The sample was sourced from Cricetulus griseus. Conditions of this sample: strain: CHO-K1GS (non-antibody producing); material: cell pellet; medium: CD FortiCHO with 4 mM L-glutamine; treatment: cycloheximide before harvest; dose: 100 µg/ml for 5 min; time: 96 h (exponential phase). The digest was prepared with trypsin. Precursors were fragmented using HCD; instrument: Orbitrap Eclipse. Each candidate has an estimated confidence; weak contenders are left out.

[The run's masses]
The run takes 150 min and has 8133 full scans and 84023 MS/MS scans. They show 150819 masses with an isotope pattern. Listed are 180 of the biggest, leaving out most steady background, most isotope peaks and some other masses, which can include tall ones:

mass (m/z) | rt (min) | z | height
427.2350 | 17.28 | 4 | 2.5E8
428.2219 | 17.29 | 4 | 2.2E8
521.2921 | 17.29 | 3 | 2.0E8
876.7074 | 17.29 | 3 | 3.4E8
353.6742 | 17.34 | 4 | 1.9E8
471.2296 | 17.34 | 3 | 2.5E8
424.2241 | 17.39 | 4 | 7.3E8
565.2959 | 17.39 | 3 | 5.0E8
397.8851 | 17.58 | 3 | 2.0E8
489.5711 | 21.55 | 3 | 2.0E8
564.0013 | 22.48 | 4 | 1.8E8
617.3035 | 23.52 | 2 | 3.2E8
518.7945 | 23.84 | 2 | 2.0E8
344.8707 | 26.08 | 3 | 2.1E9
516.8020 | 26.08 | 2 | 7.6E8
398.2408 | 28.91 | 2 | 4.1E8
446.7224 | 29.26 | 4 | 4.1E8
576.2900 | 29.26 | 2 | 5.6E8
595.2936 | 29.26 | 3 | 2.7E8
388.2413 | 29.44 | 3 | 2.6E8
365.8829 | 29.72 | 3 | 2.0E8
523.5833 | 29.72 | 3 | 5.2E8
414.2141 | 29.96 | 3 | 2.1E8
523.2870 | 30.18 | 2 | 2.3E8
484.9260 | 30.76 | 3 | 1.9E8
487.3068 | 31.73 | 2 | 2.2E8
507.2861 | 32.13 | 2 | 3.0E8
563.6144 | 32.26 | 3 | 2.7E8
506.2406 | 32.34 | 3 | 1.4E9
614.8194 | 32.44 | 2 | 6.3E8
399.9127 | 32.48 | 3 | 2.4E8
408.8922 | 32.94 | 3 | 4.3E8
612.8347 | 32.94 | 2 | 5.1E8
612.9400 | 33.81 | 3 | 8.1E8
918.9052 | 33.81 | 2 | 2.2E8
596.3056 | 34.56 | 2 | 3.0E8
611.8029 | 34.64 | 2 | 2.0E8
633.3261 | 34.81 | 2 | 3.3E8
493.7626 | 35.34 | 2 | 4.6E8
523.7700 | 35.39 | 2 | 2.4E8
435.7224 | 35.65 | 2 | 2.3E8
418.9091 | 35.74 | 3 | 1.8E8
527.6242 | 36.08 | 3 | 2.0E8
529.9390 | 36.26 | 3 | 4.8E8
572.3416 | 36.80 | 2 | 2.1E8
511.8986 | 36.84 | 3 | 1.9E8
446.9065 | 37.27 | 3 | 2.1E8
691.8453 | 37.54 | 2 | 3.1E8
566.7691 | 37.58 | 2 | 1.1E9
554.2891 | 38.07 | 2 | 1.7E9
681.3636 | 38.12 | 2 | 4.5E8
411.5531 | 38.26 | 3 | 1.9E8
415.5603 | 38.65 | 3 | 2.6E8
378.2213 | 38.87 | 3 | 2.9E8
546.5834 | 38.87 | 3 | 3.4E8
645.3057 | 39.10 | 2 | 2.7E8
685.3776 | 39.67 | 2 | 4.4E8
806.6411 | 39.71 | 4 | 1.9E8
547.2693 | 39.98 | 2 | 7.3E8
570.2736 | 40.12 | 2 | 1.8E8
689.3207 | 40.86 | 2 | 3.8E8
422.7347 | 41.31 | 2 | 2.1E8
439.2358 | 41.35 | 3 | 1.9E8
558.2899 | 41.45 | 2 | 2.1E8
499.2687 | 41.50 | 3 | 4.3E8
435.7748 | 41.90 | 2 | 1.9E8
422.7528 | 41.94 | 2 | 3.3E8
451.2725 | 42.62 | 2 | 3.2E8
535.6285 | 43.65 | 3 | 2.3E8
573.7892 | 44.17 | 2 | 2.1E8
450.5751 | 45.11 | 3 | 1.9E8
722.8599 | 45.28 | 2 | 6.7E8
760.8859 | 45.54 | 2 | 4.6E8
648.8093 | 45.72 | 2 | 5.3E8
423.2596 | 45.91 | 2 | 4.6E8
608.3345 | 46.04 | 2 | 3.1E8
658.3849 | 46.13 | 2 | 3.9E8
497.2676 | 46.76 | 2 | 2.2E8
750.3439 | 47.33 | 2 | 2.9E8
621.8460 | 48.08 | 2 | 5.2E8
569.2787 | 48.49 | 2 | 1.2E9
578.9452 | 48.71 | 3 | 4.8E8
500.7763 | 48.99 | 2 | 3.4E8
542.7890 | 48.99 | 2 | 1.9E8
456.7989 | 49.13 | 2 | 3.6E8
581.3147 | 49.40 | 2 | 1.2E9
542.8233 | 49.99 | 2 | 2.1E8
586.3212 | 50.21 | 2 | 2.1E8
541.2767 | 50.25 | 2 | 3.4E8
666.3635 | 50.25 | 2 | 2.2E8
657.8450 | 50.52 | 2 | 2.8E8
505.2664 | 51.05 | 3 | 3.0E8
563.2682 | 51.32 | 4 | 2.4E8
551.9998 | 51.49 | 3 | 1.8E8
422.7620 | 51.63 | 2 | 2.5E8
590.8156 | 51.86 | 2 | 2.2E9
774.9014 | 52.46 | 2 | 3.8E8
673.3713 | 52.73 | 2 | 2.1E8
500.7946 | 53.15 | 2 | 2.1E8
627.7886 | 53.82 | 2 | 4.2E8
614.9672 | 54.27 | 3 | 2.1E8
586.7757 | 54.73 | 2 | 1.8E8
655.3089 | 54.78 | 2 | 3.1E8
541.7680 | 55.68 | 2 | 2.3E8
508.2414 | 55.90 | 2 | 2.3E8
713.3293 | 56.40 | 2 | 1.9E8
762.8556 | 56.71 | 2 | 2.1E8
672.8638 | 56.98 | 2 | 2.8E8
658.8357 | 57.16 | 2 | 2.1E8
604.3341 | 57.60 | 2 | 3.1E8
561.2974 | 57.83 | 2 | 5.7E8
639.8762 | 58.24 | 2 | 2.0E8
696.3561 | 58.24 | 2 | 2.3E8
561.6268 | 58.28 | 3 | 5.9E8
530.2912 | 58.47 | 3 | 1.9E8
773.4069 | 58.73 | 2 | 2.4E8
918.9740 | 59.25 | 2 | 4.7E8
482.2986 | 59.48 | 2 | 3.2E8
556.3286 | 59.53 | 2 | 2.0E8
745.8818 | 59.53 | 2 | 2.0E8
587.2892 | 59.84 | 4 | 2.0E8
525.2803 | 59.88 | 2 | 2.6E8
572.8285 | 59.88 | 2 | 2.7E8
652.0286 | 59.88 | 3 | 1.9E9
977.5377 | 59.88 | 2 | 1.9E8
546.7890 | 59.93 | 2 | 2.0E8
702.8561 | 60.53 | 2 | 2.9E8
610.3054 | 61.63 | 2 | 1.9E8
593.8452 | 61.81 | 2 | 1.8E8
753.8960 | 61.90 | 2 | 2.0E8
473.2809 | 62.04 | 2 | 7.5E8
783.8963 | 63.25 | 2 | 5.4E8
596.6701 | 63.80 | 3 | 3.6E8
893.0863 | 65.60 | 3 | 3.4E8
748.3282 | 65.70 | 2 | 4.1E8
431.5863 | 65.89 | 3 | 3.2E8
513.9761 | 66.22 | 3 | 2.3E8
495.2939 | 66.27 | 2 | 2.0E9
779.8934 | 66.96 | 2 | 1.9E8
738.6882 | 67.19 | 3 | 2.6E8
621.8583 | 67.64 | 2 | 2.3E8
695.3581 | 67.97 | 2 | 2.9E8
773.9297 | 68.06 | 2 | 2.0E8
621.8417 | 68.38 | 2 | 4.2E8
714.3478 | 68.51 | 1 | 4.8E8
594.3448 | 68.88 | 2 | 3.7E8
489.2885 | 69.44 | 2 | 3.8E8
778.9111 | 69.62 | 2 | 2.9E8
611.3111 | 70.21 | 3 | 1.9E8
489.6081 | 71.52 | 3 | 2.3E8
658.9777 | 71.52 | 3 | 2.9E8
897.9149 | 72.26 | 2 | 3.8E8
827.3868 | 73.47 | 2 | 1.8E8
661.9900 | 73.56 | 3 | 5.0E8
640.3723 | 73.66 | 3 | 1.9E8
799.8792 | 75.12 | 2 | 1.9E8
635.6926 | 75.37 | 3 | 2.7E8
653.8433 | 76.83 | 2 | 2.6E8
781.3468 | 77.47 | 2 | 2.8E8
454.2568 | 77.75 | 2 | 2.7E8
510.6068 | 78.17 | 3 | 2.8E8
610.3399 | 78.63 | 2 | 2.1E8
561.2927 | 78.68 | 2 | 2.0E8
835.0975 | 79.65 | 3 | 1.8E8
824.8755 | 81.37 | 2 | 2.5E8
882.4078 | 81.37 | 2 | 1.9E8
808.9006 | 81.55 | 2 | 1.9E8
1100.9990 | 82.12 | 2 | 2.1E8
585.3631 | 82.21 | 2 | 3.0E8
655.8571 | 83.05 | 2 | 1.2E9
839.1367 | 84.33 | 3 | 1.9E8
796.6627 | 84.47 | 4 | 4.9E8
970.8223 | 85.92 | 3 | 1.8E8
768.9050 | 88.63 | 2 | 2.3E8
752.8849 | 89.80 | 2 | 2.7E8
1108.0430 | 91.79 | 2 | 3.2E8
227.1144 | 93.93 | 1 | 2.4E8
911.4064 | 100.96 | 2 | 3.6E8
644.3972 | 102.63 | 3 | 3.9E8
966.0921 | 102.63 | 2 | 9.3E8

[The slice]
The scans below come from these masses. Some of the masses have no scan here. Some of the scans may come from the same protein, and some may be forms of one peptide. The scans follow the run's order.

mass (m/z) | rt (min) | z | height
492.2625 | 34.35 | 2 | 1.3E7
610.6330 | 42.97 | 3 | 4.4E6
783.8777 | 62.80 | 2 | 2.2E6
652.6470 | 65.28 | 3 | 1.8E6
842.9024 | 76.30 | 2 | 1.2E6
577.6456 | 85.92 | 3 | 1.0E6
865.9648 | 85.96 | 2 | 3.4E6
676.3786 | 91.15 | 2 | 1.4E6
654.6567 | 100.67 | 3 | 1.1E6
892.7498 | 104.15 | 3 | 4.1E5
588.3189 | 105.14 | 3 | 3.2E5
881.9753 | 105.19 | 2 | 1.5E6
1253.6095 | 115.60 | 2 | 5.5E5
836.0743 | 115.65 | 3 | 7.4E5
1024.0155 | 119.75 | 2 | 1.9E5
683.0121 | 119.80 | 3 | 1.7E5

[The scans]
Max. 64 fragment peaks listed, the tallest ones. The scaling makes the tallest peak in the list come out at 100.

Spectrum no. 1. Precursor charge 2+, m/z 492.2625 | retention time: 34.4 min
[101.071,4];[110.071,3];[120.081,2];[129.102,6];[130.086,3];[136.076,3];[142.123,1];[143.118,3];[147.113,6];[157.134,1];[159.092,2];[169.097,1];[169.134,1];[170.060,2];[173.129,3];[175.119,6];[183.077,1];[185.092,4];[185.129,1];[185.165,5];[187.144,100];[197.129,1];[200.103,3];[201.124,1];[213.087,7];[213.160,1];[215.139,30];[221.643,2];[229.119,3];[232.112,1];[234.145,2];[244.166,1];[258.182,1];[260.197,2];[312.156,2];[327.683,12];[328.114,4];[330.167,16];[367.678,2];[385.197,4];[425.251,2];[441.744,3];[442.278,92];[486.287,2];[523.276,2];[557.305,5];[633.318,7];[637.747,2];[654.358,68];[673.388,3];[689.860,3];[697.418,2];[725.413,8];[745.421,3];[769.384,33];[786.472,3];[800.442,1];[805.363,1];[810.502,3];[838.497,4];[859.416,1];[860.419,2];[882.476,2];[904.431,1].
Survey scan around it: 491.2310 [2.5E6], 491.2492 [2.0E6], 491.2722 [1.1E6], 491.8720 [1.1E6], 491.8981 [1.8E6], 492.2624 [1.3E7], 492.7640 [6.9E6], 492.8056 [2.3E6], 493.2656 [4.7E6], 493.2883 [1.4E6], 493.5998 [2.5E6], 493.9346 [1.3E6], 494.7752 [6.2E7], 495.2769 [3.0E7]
Call: TLDPDPAVR (99%)
From: Exportin-2 (Cse1l, G3HES3)
Peak assignments:
  187.144 a2
  442.278 y4
  654.358 y6
  769.384 y7
  215.139 b2
  330.167 b3
  327.683 y6(2+)
  213.087 int DP
  175.119 y1
  557.305 y5
  185.092 int DP-CO
  385.197 y7(2+)
  328.114 int DPD
  229.119 int LD
  425.251 y4-NH3
  882.476 y8
  312.156 b3-H2O
  221.643 y4(2+)
  201.124 int LD-CO
  197.129 b2-H2O
  169.097 int PA

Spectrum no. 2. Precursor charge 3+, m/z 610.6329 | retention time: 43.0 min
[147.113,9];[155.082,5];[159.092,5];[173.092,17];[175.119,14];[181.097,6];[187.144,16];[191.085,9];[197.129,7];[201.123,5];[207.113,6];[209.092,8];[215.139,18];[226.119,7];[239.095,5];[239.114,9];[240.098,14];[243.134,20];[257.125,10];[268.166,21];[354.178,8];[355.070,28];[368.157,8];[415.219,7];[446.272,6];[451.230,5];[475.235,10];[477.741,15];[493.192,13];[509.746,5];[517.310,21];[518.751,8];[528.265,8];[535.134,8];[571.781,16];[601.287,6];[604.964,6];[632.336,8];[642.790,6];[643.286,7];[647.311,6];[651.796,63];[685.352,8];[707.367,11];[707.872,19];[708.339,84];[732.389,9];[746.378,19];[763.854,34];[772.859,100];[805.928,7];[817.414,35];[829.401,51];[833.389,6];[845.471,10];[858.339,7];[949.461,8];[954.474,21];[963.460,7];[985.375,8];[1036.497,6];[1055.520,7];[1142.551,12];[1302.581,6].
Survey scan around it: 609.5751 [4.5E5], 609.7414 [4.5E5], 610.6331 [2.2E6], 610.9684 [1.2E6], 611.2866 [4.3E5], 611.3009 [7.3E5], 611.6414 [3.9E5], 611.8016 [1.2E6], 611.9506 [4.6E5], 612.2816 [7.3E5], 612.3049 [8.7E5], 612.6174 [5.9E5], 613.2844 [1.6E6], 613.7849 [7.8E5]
Call: ATIELC[Carbamidomethyl]STHANDASALR (99%)
From: Exportin-2 (Cse1l, G3HES3)
Peak assignments:
  772.859 y14(2+)
  708.339 y13(2+)
  651.796 y12(2+)
  829.401 y15(2+)
  817.414 y8
  763.854 y14-H2O(2+)
  268.166 b3-H2O
  517.310 y5
  954.474 y9
  243.134 int IE
  746.378 y7
  215.139 int TI
  173.092 b2
  187.144 int TI-CO
  571.781 y11(2+)
  477.741 y9(2+)
  175.119 y1
  1142.551 y11
  239.114 int TH
  528.265 y10(2+)
  632.336 y6
  197.129 int TI-H2O
  415.219 b4
  643.286 y12-NH3(2+)
  1055.520 y10
  446.272 y4
  1302.581 y12
  642.790 y12-H2O(2+)
  155.082 b2-H2O

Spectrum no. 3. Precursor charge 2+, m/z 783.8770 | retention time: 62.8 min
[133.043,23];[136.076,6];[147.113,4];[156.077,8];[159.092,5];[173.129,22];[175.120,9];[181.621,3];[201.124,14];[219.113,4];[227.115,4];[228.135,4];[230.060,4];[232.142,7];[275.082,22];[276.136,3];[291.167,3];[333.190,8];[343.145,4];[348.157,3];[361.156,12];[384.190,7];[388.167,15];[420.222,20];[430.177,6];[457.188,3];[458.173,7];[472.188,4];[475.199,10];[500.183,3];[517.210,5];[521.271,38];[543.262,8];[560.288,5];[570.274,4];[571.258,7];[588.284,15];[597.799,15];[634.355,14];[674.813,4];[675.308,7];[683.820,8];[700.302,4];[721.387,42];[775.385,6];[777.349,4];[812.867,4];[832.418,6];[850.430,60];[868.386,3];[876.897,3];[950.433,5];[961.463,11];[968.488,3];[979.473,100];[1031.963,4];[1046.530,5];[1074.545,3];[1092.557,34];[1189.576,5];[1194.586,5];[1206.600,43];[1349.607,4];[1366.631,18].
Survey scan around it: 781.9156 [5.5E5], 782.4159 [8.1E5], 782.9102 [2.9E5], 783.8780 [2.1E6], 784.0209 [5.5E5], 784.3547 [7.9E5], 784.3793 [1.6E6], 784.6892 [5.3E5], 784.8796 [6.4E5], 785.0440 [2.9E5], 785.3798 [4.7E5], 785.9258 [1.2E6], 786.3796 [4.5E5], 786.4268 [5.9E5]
Call: SLC[Carbamidomethyl]NLEESITSTGR (99%)
From: LOW QUALITY PROTEIN: protein FAM98B isoform X2 (Fam98b, A0A9J7JLZ0)
Peak assignments:
  979.473 y9
  850.430 y8
  1206.600 y11
  721.387 y7
  521.271 y5
  1092.557 y10
  133.043 imm. C(cam)
  275.082 int C[Carbamidomethyl]N
  173.129 a2
  420.222 y4
  1366.631 y12
  388.167 int LC[Carbamidomethyl]N
  588.284 b5
  634.355 y6
  201.124 b2
  361.156 b3
  961.463 y9-H2O
  475.199 b4
  175.120 y1
  683.820 y12(2+)
  333.190 y3
  232.142 y2
  458.173 b4-NH3
  571.258 b5-NH3
  675.308 y12-NH3(2+)
  832.418 y8-H2O
  560.288 a5
  1189.576 y11-NH3
  517.210 int C[Carbamidomethyl]NLE
  343.145 b3-H2O
  570.274 b5-H2O
  700.302 b6-NH3
  1349.607 y12-NH3
  674.813 y12-H2O(2+)
  228.135 int NL
  457.188 b4-H2O
  1074.545 y10-H2O

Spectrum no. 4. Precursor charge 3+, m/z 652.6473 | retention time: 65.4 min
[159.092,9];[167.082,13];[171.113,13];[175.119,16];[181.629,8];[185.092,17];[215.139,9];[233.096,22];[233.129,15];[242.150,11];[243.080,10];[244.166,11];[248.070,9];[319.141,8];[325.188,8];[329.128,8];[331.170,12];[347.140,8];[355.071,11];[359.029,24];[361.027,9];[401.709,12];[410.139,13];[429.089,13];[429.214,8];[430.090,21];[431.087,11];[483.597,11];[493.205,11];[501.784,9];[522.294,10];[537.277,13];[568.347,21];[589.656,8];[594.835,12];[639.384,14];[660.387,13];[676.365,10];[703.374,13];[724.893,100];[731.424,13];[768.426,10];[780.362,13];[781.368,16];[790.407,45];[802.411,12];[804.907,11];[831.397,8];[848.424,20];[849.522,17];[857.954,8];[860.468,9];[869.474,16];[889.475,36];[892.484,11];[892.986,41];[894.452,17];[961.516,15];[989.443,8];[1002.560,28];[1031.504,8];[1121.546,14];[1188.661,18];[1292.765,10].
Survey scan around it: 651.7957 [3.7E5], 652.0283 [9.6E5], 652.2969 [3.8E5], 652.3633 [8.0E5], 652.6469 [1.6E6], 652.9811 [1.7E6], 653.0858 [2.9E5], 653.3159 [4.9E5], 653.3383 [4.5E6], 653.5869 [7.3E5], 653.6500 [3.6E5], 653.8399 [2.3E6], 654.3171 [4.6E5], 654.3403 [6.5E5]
Call: EMSC[Carbamidomethyl]PYSVLVSGDIKDR (99%)
From: LOW QUALITY PROTEIN: protein FAM98B isoform X2 (Fam98b, A0A9J7JLZ0)
Peak assignments:
  724.893 y13(2+)
  790.407 y7
  889.475 y8
  1002.560 y9
  233.096 a2
  848.424 y15(2+)
  1188.661 y11
  175.119 y1
  703.374 y6
  594.835 y11(2+)
  804.907 y14(2+)
  676.365 y12(2+)
  243.080 b2-H2O
  501.784 y9(2+)
Probable co-eluting peptide: AIC[Carbamidomethyl]TEAGLMALR [z=2] - y6 660.387, y7 731.424, y8 860.468, y9 961.516, y10 1121.546

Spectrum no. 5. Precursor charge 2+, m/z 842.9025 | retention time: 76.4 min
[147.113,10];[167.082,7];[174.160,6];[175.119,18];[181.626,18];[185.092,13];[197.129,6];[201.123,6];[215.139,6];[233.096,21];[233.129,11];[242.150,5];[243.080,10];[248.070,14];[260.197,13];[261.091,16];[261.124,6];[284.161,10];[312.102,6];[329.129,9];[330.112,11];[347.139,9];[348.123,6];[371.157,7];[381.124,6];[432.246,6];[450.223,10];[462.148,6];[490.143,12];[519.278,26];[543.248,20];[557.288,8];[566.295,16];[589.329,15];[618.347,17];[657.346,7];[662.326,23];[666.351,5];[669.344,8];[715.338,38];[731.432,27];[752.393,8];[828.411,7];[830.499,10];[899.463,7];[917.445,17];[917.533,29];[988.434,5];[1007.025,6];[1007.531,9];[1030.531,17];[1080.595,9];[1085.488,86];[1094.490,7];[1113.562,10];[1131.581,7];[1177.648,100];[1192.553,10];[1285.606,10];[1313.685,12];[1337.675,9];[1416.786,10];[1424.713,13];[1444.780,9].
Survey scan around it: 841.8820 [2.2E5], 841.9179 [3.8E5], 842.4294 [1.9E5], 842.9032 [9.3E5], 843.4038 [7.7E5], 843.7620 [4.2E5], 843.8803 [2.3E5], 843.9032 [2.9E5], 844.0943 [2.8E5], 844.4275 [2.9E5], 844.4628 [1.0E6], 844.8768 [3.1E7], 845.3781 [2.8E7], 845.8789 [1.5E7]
Against scan 4, this peptide measures about 271.13 Da lighter. Shifted by that mass: scan 4's y6 to 432.246 (y4 here), y7 to 519.278 (y5 here), y8 to 618.347 (y6 here), y9 to 731.432 (y7 here), y11 to 917.533 (y9 here).
Call: EMSC[Carbamidomethyl]PYSVLVSGDIK (99%)
From: LOW QUALITY PROTEIN: protein FAM98B isoform X2 (Fam98b, A0A9J7JLZ0)
Peak assignments:
  1177.648 y11
  917.533 y9
  731.432 y7
  519.278 y5
  233.096 a2
  618.347 y6
  261.091 b2
  589.329 y11(2+)
  248.070 int SC[Carbamidomethyl]
  1424.713 y13
  260.197 y2
  490.143 b4-H2O
  233.129 int PY-CO
  330.112 b3-H2O
  243.080 b2-H2O
  830.499 y8
  147.113 y1
  1080.595 y10
  1337.675 y12
  669.344 y12(2+)
  348.123 b3
  261.124 int PY
  432.246 y4
Probable co-eluting peptide: RYDVGAPSAITISLPGTDPQDAER [z=3] - y1 175.119, b6 662.326, y6 715.338, b9 917.445, y9 988.434, b10 1030.531, y10 1085.488, b11 1131.581, y12 1285.606, b14 1444.780

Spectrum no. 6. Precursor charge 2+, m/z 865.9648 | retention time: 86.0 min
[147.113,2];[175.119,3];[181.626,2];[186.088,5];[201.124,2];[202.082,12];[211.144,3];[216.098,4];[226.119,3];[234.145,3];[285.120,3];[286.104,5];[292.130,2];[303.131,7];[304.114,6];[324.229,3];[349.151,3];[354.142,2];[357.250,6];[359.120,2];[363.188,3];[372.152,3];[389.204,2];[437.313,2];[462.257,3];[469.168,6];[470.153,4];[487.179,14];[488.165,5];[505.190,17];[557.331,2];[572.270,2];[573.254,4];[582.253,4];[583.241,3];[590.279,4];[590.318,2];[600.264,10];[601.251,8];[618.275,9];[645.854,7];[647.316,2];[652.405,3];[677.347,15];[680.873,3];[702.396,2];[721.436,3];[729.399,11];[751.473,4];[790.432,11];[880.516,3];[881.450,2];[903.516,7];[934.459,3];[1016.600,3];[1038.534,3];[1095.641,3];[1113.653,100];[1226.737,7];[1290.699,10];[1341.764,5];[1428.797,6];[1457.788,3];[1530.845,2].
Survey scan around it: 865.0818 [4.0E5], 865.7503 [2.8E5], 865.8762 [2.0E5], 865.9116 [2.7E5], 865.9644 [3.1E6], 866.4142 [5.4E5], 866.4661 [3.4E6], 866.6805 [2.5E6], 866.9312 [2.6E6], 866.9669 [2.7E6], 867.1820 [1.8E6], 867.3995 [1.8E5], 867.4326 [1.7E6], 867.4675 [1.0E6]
Call: SNTSDIPLLLSQVESK (99%)
From: LOW QUALITY PROTEIN: protein FAM98B isoform X2 (Fam98b, A0A9J7JLZ0)
Peak assignments:
  1113.653 y10
  505.190 b5
  677.347 y6
  487.179 b5-H2O
  202.082 b2
  790.432 y7
  600.264 b6-H2O
  618.275 b6
  601.251 b6-NH3
  303.131 b3
  903.516 y8
  1226.737 y11
  1428.797 y13
  304.114 int TSD
  1341.764 y12
  488.165 b5-NH3
  286.104 b3-NH3
  590.279 a6
  216.098 int NT
  372.152 b4-H2O
  234.145 y2
  1016.600 y9
  363.188 y3
  324.229 int IPL
  285.120 b3-H2O
  462.257 y4
  1095.641 y10-H2O
  211.144 int IP
  652.405 int PLLLSQ
  147.113 y1
  590.318 y5
  437.313 int IPLL
  201.124 int LS
  557.331 y10(2+)
Probable co-eluting peptide: GQYQGLSQDPNSLSNLDQDLPNNMIHQVPIK [z=4] - b2 186.088, b3 349.151, y3 357.250, b6 647.316, y6 721.436, y11 1290.699

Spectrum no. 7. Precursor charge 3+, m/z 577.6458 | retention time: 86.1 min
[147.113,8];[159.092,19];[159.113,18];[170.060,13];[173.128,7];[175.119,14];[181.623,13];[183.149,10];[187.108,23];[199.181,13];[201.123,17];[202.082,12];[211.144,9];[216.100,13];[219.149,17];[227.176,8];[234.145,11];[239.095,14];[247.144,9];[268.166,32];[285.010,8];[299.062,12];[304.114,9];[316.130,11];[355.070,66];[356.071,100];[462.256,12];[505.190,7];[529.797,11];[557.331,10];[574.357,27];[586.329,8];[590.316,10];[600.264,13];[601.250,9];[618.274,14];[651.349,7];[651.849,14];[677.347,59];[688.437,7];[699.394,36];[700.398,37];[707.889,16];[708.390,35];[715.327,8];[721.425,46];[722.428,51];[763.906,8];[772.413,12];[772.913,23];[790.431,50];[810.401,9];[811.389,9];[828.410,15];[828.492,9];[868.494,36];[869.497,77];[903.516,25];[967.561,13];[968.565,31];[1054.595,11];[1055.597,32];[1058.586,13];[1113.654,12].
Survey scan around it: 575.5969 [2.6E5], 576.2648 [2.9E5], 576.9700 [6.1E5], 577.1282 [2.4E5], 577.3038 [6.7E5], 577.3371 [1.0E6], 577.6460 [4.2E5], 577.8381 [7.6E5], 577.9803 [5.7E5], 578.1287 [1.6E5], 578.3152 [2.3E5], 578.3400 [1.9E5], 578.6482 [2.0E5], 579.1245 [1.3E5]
The same neutral mass as scan 6, at another charge and at about the same time. Shared peaks include scan 6's y2, y4, y5, y6, y7, y8, y10 and y10(2+).
Call: SNTSDIPLLLSQVESK (99%)
From: LOW QUALITY PROTEIN: protein FAM98B isoform X2 (Fam98b, A0A9J7JLZ0)
Peak assignments:
  677.347 y6
  790.431 y7
  903.516 y8
  828.410 b8
  618.274 b6
  600.264 b6-H2O
  202.082 b2
  1113.654 y10
  462.256 y4
  234.145 y2
  590.316 y5
  557.331 y10(2+)
  601.250 b6-NH3
  810.401 b8-H2O
  811.389 b8-NH3
  304.114 int TSD
  147.113 y1
  715.327 b7
  505.190 b5

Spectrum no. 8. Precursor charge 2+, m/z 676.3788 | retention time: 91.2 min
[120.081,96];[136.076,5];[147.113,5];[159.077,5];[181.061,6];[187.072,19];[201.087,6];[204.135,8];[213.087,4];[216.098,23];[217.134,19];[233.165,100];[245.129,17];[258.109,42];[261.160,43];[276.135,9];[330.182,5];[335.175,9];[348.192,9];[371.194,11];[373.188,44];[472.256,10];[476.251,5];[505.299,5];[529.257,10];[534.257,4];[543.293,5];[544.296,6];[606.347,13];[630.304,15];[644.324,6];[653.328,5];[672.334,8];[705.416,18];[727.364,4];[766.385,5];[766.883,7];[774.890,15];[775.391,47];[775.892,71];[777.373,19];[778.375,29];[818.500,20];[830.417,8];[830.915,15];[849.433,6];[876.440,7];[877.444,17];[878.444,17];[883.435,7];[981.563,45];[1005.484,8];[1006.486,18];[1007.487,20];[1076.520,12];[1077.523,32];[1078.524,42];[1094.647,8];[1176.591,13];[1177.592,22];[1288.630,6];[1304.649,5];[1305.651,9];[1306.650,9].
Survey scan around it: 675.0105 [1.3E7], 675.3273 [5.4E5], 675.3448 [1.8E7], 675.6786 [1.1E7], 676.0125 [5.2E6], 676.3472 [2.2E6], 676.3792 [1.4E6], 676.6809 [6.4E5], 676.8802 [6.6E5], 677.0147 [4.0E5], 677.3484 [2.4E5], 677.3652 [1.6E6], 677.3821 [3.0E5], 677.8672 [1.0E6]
Call: DAAIYLVTSLASK (99%)
From: Exportin-2 (Cse1l, G3HES3)
Peak assignments:
  981.563 y9
  258.109 b3
  818.500 y8
  187.072 b2
  705.416 y7
  606.347 y6
  371.194 b4
  1094.647 y10
  159.077 a2
  505.299 y5
  136.076 imm. Y
  147.113 y1
  534.257 b5
Probable co-eluting peptide: FLSQPFQVAEVFTGHMGK [z=3] - y2 204.135, b2 261.160, y3 335.175, b3 348.192, b4 476.251, y5 529.257, y6 630.304, y7 777.373, y8 876.440, y9 1005.484, y10 1076.520

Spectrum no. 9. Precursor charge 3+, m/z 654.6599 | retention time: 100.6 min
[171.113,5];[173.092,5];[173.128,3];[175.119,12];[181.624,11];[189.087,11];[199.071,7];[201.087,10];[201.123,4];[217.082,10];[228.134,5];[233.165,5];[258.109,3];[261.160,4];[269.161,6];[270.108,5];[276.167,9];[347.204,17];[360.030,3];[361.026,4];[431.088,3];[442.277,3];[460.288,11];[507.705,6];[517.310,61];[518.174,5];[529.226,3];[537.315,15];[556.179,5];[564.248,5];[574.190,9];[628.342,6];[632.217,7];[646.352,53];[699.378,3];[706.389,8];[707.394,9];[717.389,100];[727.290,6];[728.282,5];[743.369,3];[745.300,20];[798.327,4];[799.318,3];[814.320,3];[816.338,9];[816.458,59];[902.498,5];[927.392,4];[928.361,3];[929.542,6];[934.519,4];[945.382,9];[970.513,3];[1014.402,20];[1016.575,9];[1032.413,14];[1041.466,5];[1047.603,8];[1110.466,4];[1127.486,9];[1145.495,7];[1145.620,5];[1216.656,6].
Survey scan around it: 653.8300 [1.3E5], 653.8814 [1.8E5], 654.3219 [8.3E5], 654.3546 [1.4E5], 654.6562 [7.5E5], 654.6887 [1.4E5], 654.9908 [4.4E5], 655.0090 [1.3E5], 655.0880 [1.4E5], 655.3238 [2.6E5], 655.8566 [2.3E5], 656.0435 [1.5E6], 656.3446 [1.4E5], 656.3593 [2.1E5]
Call: unknown

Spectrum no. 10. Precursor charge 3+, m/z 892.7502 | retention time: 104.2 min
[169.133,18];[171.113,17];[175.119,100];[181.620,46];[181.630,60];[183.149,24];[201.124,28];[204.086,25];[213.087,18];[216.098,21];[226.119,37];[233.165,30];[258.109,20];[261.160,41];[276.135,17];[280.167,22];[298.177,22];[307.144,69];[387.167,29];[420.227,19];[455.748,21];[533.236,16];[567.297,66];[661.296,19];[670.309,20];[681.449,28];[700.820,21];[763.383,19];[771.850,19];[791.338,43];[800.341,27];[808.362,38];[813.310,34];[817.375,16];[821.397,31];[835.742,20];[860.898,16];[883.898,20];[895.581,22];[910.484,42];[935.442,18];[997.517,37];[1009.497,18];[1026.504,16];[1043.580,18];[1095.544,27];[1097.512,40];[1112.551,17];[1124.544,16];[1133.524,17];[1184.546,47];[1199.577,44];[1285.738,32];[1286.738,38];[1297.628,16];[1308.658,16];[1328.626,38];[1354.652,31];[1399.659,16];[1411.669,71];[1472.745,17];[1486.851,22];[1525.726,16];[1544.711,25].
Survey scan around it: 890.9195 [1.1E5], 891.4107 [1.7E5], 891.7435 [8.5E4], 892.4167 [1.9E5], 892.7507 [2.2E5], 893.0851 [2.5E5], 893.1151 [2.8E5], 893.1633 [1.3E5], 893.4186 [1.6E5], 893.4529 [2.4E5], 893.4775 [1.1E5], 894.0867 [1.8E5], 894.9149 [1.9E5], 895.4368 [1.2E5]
Call: QFQEQFPDISQESDSPFVFIC[Carbamidomethyl]K (99%)
From: Activating signal cointegrator 1 (Trip4, A0A8C2MQU1)
Peak assignments:
  307.144 y2
  567.297 y4
  1199.577 y10
  791.338 b6-NH3
  910.484 y7
  1328.626 y11
  808.362 b6
  997.517 y8
  387.167 b3-NH3
  455.748 y7(2+)
  670.309 int PDISQE
  661.296 b5
  420.227 y3
  1133.524 b9
  1112.551 y9
  276.135 b2
  533.236 b4

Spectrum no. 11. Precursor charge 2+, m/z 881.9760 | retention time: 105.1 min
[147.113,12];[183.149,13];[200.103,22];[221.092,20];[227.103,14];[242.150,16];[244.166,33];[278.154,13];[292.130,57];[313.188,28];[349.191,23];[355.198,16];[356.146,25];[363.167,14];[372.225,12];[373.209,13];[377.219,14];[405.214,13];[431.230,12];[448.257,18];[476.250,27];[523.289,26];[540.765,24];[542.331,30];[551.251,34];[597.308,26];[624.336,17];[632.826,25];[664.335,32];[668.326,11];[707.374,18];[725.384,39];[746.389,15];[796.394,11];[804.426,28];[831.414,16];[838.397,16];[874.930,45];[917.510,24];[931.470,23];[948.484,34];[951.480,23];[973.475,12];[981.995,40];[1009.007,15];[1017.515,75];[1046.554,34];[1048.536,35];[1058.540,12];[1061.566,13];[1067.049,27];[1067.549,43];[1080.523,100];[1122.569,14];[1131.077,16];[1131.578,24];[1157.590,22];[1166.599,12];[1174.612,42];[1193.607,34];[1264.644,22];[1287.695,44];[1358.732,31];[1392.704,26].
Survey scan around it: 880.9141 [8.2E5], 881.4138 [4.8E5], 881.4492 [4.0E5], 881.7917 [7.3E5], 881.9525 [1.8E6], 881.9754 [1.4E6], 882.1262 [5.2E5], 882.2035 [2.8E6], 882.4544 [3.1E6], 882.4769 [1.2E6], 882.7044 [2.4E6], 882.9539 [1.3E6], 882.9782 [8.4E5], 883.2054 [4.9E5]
Call: YGALALQEIFDGIQPK (99%)
From: Exportin-2 (Cse1l, G3HES3)
Peak assignments:
  292.130 b3
  1287.695 y11
  1174.612 y10
  1046.554 y9
  244.166 y2
  1358.732 y12
  542.331 y5
  804.426 y7
  313.188 int ALQ
  476.250 b5
  917.510 y8
  1157.590 y10-NH3
  221.092 b2
  448.257 a5
  355.198 y3-NH3
  242.150 int GAL
  377.219 a4
  405.214 b4
  147.113 y1
  372.225 y3

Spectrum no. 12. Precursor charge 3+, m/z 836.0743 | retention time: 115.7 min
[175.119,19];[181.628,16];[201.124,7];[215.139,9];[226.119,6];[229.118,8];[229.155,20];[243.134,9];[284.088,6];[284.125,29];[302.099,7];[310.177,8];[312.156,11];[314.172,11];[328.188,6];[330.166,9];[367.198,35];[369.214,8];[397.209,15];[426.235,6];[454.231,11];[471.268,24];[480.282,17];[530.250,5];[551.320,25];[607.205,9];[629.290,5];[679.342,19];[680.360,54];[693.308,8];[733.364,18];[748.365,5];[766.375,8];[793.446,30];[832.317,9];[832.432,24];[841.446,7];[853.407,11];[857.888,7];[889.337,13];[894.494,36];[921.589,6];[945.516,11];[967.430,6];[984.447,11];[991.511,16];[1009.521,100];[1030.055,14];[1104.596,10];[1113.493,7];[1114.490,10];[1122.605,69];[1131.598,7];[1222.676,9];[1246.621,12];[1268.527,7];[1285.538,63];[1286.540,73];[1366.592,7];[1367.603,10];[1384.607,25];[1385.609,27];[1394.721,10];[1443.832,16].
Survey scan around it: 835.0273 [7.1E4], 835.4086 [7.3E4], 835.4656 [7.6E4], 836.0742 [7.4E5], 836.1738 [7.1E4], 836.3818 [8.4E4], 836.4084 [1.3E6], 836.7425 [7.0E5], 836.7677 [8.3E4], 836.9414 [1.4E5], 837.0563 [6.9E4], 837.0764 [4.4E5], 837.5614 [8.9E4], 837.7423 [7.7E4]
Call: GPELGPQSSMEGDVLDTLEALGYK (99%)
From: LOW QUALITY PROTEIN: protein FAM98B isoform X2 (Fam98b, A0A9J7JLZ0)
Peak assignments:
  1009.521 y9
  1286.540 b13 isotope
  1122.605 y10
  1285.538 b13
  680.360 y6
  894.494 y8
  367.198 y3
  793.446 y7
  284.125 b3
  1385.609 b14 isotope
  1384.607 b14
  551.320 y5
  679.342 b7
  480.282 y4
  991.511 y9-H2O
  397.209 b4
  312.156 int LDT-H2O
  984.447 b10
  454.231 b5
  853.407 b9
  314.172 int LEA
  1367.603 b14-H2O isotope
  1104.596 y10-H2O
  215.139 int TL
  330.166 int LDT
  243.134 int EL
  369.214 a4
  310.177 y2
  229.118 int LD
  766.375 b8
  201.124 int LD-CO
  1113.493 b11
  1366.592 b14-H2O
  302.099 int EGD
  226.119 int PQ
  328.188 int DVL
  284.088 int EGD-H2O
  426.235 a5
  748.365 b8-H2O

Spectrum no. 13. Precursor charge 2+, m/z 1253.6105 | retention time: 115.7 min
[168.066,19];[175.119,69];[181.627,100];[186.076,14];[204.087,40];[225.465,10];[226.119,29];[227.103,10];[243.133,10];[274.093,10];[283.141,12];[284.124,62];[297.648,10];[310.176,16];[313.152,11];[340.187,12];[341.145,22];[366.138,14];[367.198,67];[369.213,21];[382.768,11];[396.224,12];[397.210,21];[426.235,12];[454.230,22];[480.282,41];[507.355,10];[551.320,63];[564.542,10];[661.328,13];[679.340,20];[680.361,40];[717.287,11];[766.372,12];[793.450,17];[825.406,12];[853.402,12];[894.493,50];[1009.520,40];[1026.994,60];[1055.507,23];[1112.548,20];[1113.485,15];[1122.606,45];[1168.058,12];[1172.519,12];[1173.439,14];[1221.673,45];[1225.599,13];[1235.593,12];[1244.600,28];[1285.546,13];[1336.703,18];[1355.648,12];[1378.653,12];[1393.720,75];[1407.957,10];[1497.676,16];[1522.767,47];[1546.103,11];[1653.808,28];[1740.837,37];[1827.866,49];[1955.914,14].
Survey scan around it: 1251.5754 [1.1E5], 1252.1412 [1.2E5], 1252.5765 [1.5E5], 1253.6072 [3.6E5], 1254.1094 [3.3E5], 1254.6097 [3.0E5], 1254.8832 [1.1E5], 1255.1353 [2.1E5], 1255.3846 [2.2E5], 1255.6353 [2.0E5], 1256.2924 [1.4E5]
Same neutral mass as scan 12, in a different charge state and at about the same time. The peaks in common include that scan's y3, y4, y5, y6, y7, y8, y9 and y10.
Call: GPELGPQSSMEGDVLDTLEALGYK (99%)
From: LOW QUALITY PROTEIN: protein FAM98B isoform X2 (Fam98b, A0A9J7JLZ0)
Peak assignments:
  1393.720 y13
  367.198 y3
  551.320 y5
  284.124 b3
  1026.994 y19(2+)
  894.493 y8
  1827.866 y17
  1522.767 y14
  1122.606 y10
  1221.673 y11
  480.282 y4
  680.361 y6
  1009.520 y9
  1740.837 y16
  226.119 int PQ
  1244.600 p-H2O(2+)
  1653.808 y15
  1055.507 y20(2+)
  454.230 b5
  369.213 a4
  397.210 b4
  679.340 b7
  1336.703 y12
  793.450 y7
  1497.676 b15
  310.176 y2
  1113.485 b11
  661.328 b7-H2O
  1285.546 b13
  396.224 int LGPQ
  1168.058 y22-NH3(2+)
  426.235 a5
  340.187 int PEL
  825.406 a9
  283.141 int GPQ
  766.372 b8
  853.402 b9
  313.152 int PQS
  243.133 int EL
  227.103 int PE

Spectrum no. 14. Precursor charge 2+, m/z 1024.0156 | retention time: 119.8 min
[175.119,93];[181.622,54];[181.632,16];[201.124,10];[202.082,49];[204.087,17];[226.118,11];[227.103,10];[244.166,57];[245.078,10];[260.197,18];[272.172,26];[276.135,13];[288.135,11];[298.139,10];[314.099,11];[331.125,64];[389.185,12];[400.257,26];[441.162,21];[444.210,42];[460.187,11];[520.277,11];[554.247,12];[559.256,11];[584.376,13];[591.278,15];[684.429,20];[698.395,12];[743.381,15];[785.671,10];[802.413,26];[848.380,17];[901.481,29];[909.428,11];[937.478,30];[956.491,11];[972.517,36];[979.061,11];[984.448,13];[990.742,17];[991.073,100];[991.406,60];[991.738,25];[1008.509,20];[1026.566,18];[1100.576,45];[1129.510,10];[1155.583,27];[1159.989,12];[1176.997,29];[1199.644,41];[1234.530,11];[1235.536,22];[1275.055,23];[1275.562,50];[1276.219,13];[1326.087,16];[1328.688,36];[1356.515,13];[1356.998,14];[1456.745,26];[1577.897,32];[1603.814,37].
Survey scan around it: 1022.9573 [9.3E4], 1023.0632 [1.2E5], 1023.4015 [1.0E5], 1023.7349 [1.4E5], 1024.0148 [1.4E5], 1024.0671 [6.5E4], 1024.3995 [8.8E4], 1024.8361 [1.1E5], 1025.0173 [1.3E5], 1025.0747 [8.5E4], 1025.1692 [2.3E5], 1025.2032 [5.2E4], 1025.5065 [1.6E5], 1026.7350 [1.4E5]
Call: NSEIFQEVQAVCDALGVPK (99%)
From: LOW QUALITY PROTEIN: protein FAM98B isoform X2 (Fam98b, A0A9J7JLZ0)
Peak assignments:
  331.125 b3
  244.166 y2
  202.082 b2
  1100.576 y11
  444.210 b4
  1199.644 y12
  1603.814 y15
  1328.688 y13
  972.517 y10
  901.481 y9
  802.413 y8
  400.257 y4
  1456.745 y14
  848.380 b7
  591.278 b5
  584.376 y6
  314.099 b3-NH3
  1129.510 b10-NH3

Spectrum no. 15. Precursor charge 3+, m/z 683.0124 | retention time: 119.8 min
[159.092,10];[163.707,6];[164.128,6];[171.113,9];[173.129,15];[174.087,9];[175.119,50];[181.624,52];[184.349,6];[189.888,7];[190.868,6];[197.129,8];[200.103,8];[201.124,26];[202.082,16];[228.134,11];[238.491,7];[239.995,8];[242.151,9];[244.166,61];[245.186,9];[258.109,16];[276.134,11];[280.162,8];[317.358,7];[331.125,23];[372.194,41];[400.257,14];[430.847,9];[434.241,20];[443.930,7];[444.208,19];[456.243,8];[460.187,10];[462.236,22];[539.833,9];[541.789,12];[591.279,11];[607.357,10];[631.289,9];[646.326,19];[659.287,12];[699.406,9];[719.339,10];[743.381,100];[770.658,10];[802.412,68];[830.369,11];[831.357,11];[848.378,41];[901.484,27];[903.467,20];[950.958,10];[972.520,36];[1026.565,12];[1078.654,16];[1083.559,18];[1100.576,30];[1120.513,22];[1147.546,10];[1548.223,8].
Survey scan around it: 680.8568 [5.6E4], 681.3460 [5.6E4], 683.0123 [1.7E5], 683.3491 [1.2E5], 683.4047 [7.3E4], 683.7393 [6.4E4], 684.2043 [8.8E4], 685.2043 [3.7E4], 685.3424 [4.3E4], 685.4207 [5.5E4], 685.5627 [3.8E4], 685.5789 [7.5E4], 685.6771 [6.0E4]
Same neutral mass as scan 14, at another charge and at about the same time. The peaks in common include scan 14's b5, b7, y2, y4, y8, y9, y10 and y11.
Call: NSEIFQEVQAVCDALGVPK (99%)
From: LOW QUALITY PROTEIN: protein FAM98B isoform X2 (Fam98b, A0A9J7JLZ0)
Peak assignments:
  802.412 y8
  244.166 y2
  848.378 b7
  972.520 y10
  1100.576 y11
  901.484 y9
  331.125 b3
  444.208 b4
  1083.559 y11-NH3
  202.082 b2
  400.257 y4
  541.789 y11-H2O(2+)
  591.279 b5
  830.369 b7-H2O
  831.357 b7-NH3
  719.339 b6
  242.151 int ALG
  699.406 y7
  174.087 a2

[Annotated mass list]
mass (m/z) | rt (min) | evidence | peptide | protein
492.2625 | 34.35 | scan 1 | TLDPDPAVR | Cse1l
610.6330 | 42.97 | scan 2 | ATIELC[Carbamidomethyl]STHANDASALR | Cse1l
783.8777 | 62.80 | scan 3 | SLC[Carbamidomethyl]NLEESITSTGR | Fam98b
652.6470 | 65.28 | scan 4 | EMSC[Carbamidomethyl]PYSVLVSGDIKDR | Fam98b
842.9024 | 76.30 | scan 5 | EMSC[Carbamidomethyl]PYSVLVSGDIK | Fam98b
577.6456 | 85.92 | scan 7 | SNTSDIPLLLSQVESK | Fam98b
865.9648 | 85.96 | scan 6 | SNTSDIPLLLSQVESK | Fam98b
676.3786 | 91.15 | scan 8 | DAAIYLVTSLASK | Cse1l
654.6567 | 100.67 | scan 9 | unknown | -
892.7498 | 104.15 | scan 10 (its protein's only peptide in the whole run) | QFQEQFPDISQESDSPFVFIC[Carbamidomethyl]K | Trip4 (rests on one peptide)
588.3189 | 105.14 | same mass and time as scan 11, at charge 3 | YGALALQEIFDGIQPK | Cse1l
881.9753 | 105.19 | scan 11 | YGALALQEIFDGIQPK | Cse1l
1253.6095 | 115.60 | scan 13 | GPELGPQSSMEGDVLDTLEALGYK | Fam98b
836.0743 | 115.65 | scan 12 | GPELGPQSSMEGDVLDTLEALGYK | Fam98b
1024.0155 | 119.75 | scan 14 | NSEIFQEVQAVCDALGVPK | Fam98b
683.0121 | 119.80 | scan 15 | NSEIFQEVQAVCDALGVPK | Fam98b

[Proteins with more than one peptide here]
- Scans 1, 2, 8 and 11: 4 peptides of Exportin-2 (Cse1l, G3HES3). These scans cover residues 18-26, 190-206, 428-440 and 801-816 of its 971 residues.
- Scans 3, 4, 5, 6, 7, 12, 13, 14 and 15: 6 peptides of LOW QUALITY PROTEIN: protein FAM98B isoform X2 (Fam98b, A0A9J7JLZ0). These scans cover residues 3-26, 61-74, 90-106 and 143-177 of its 428 residues.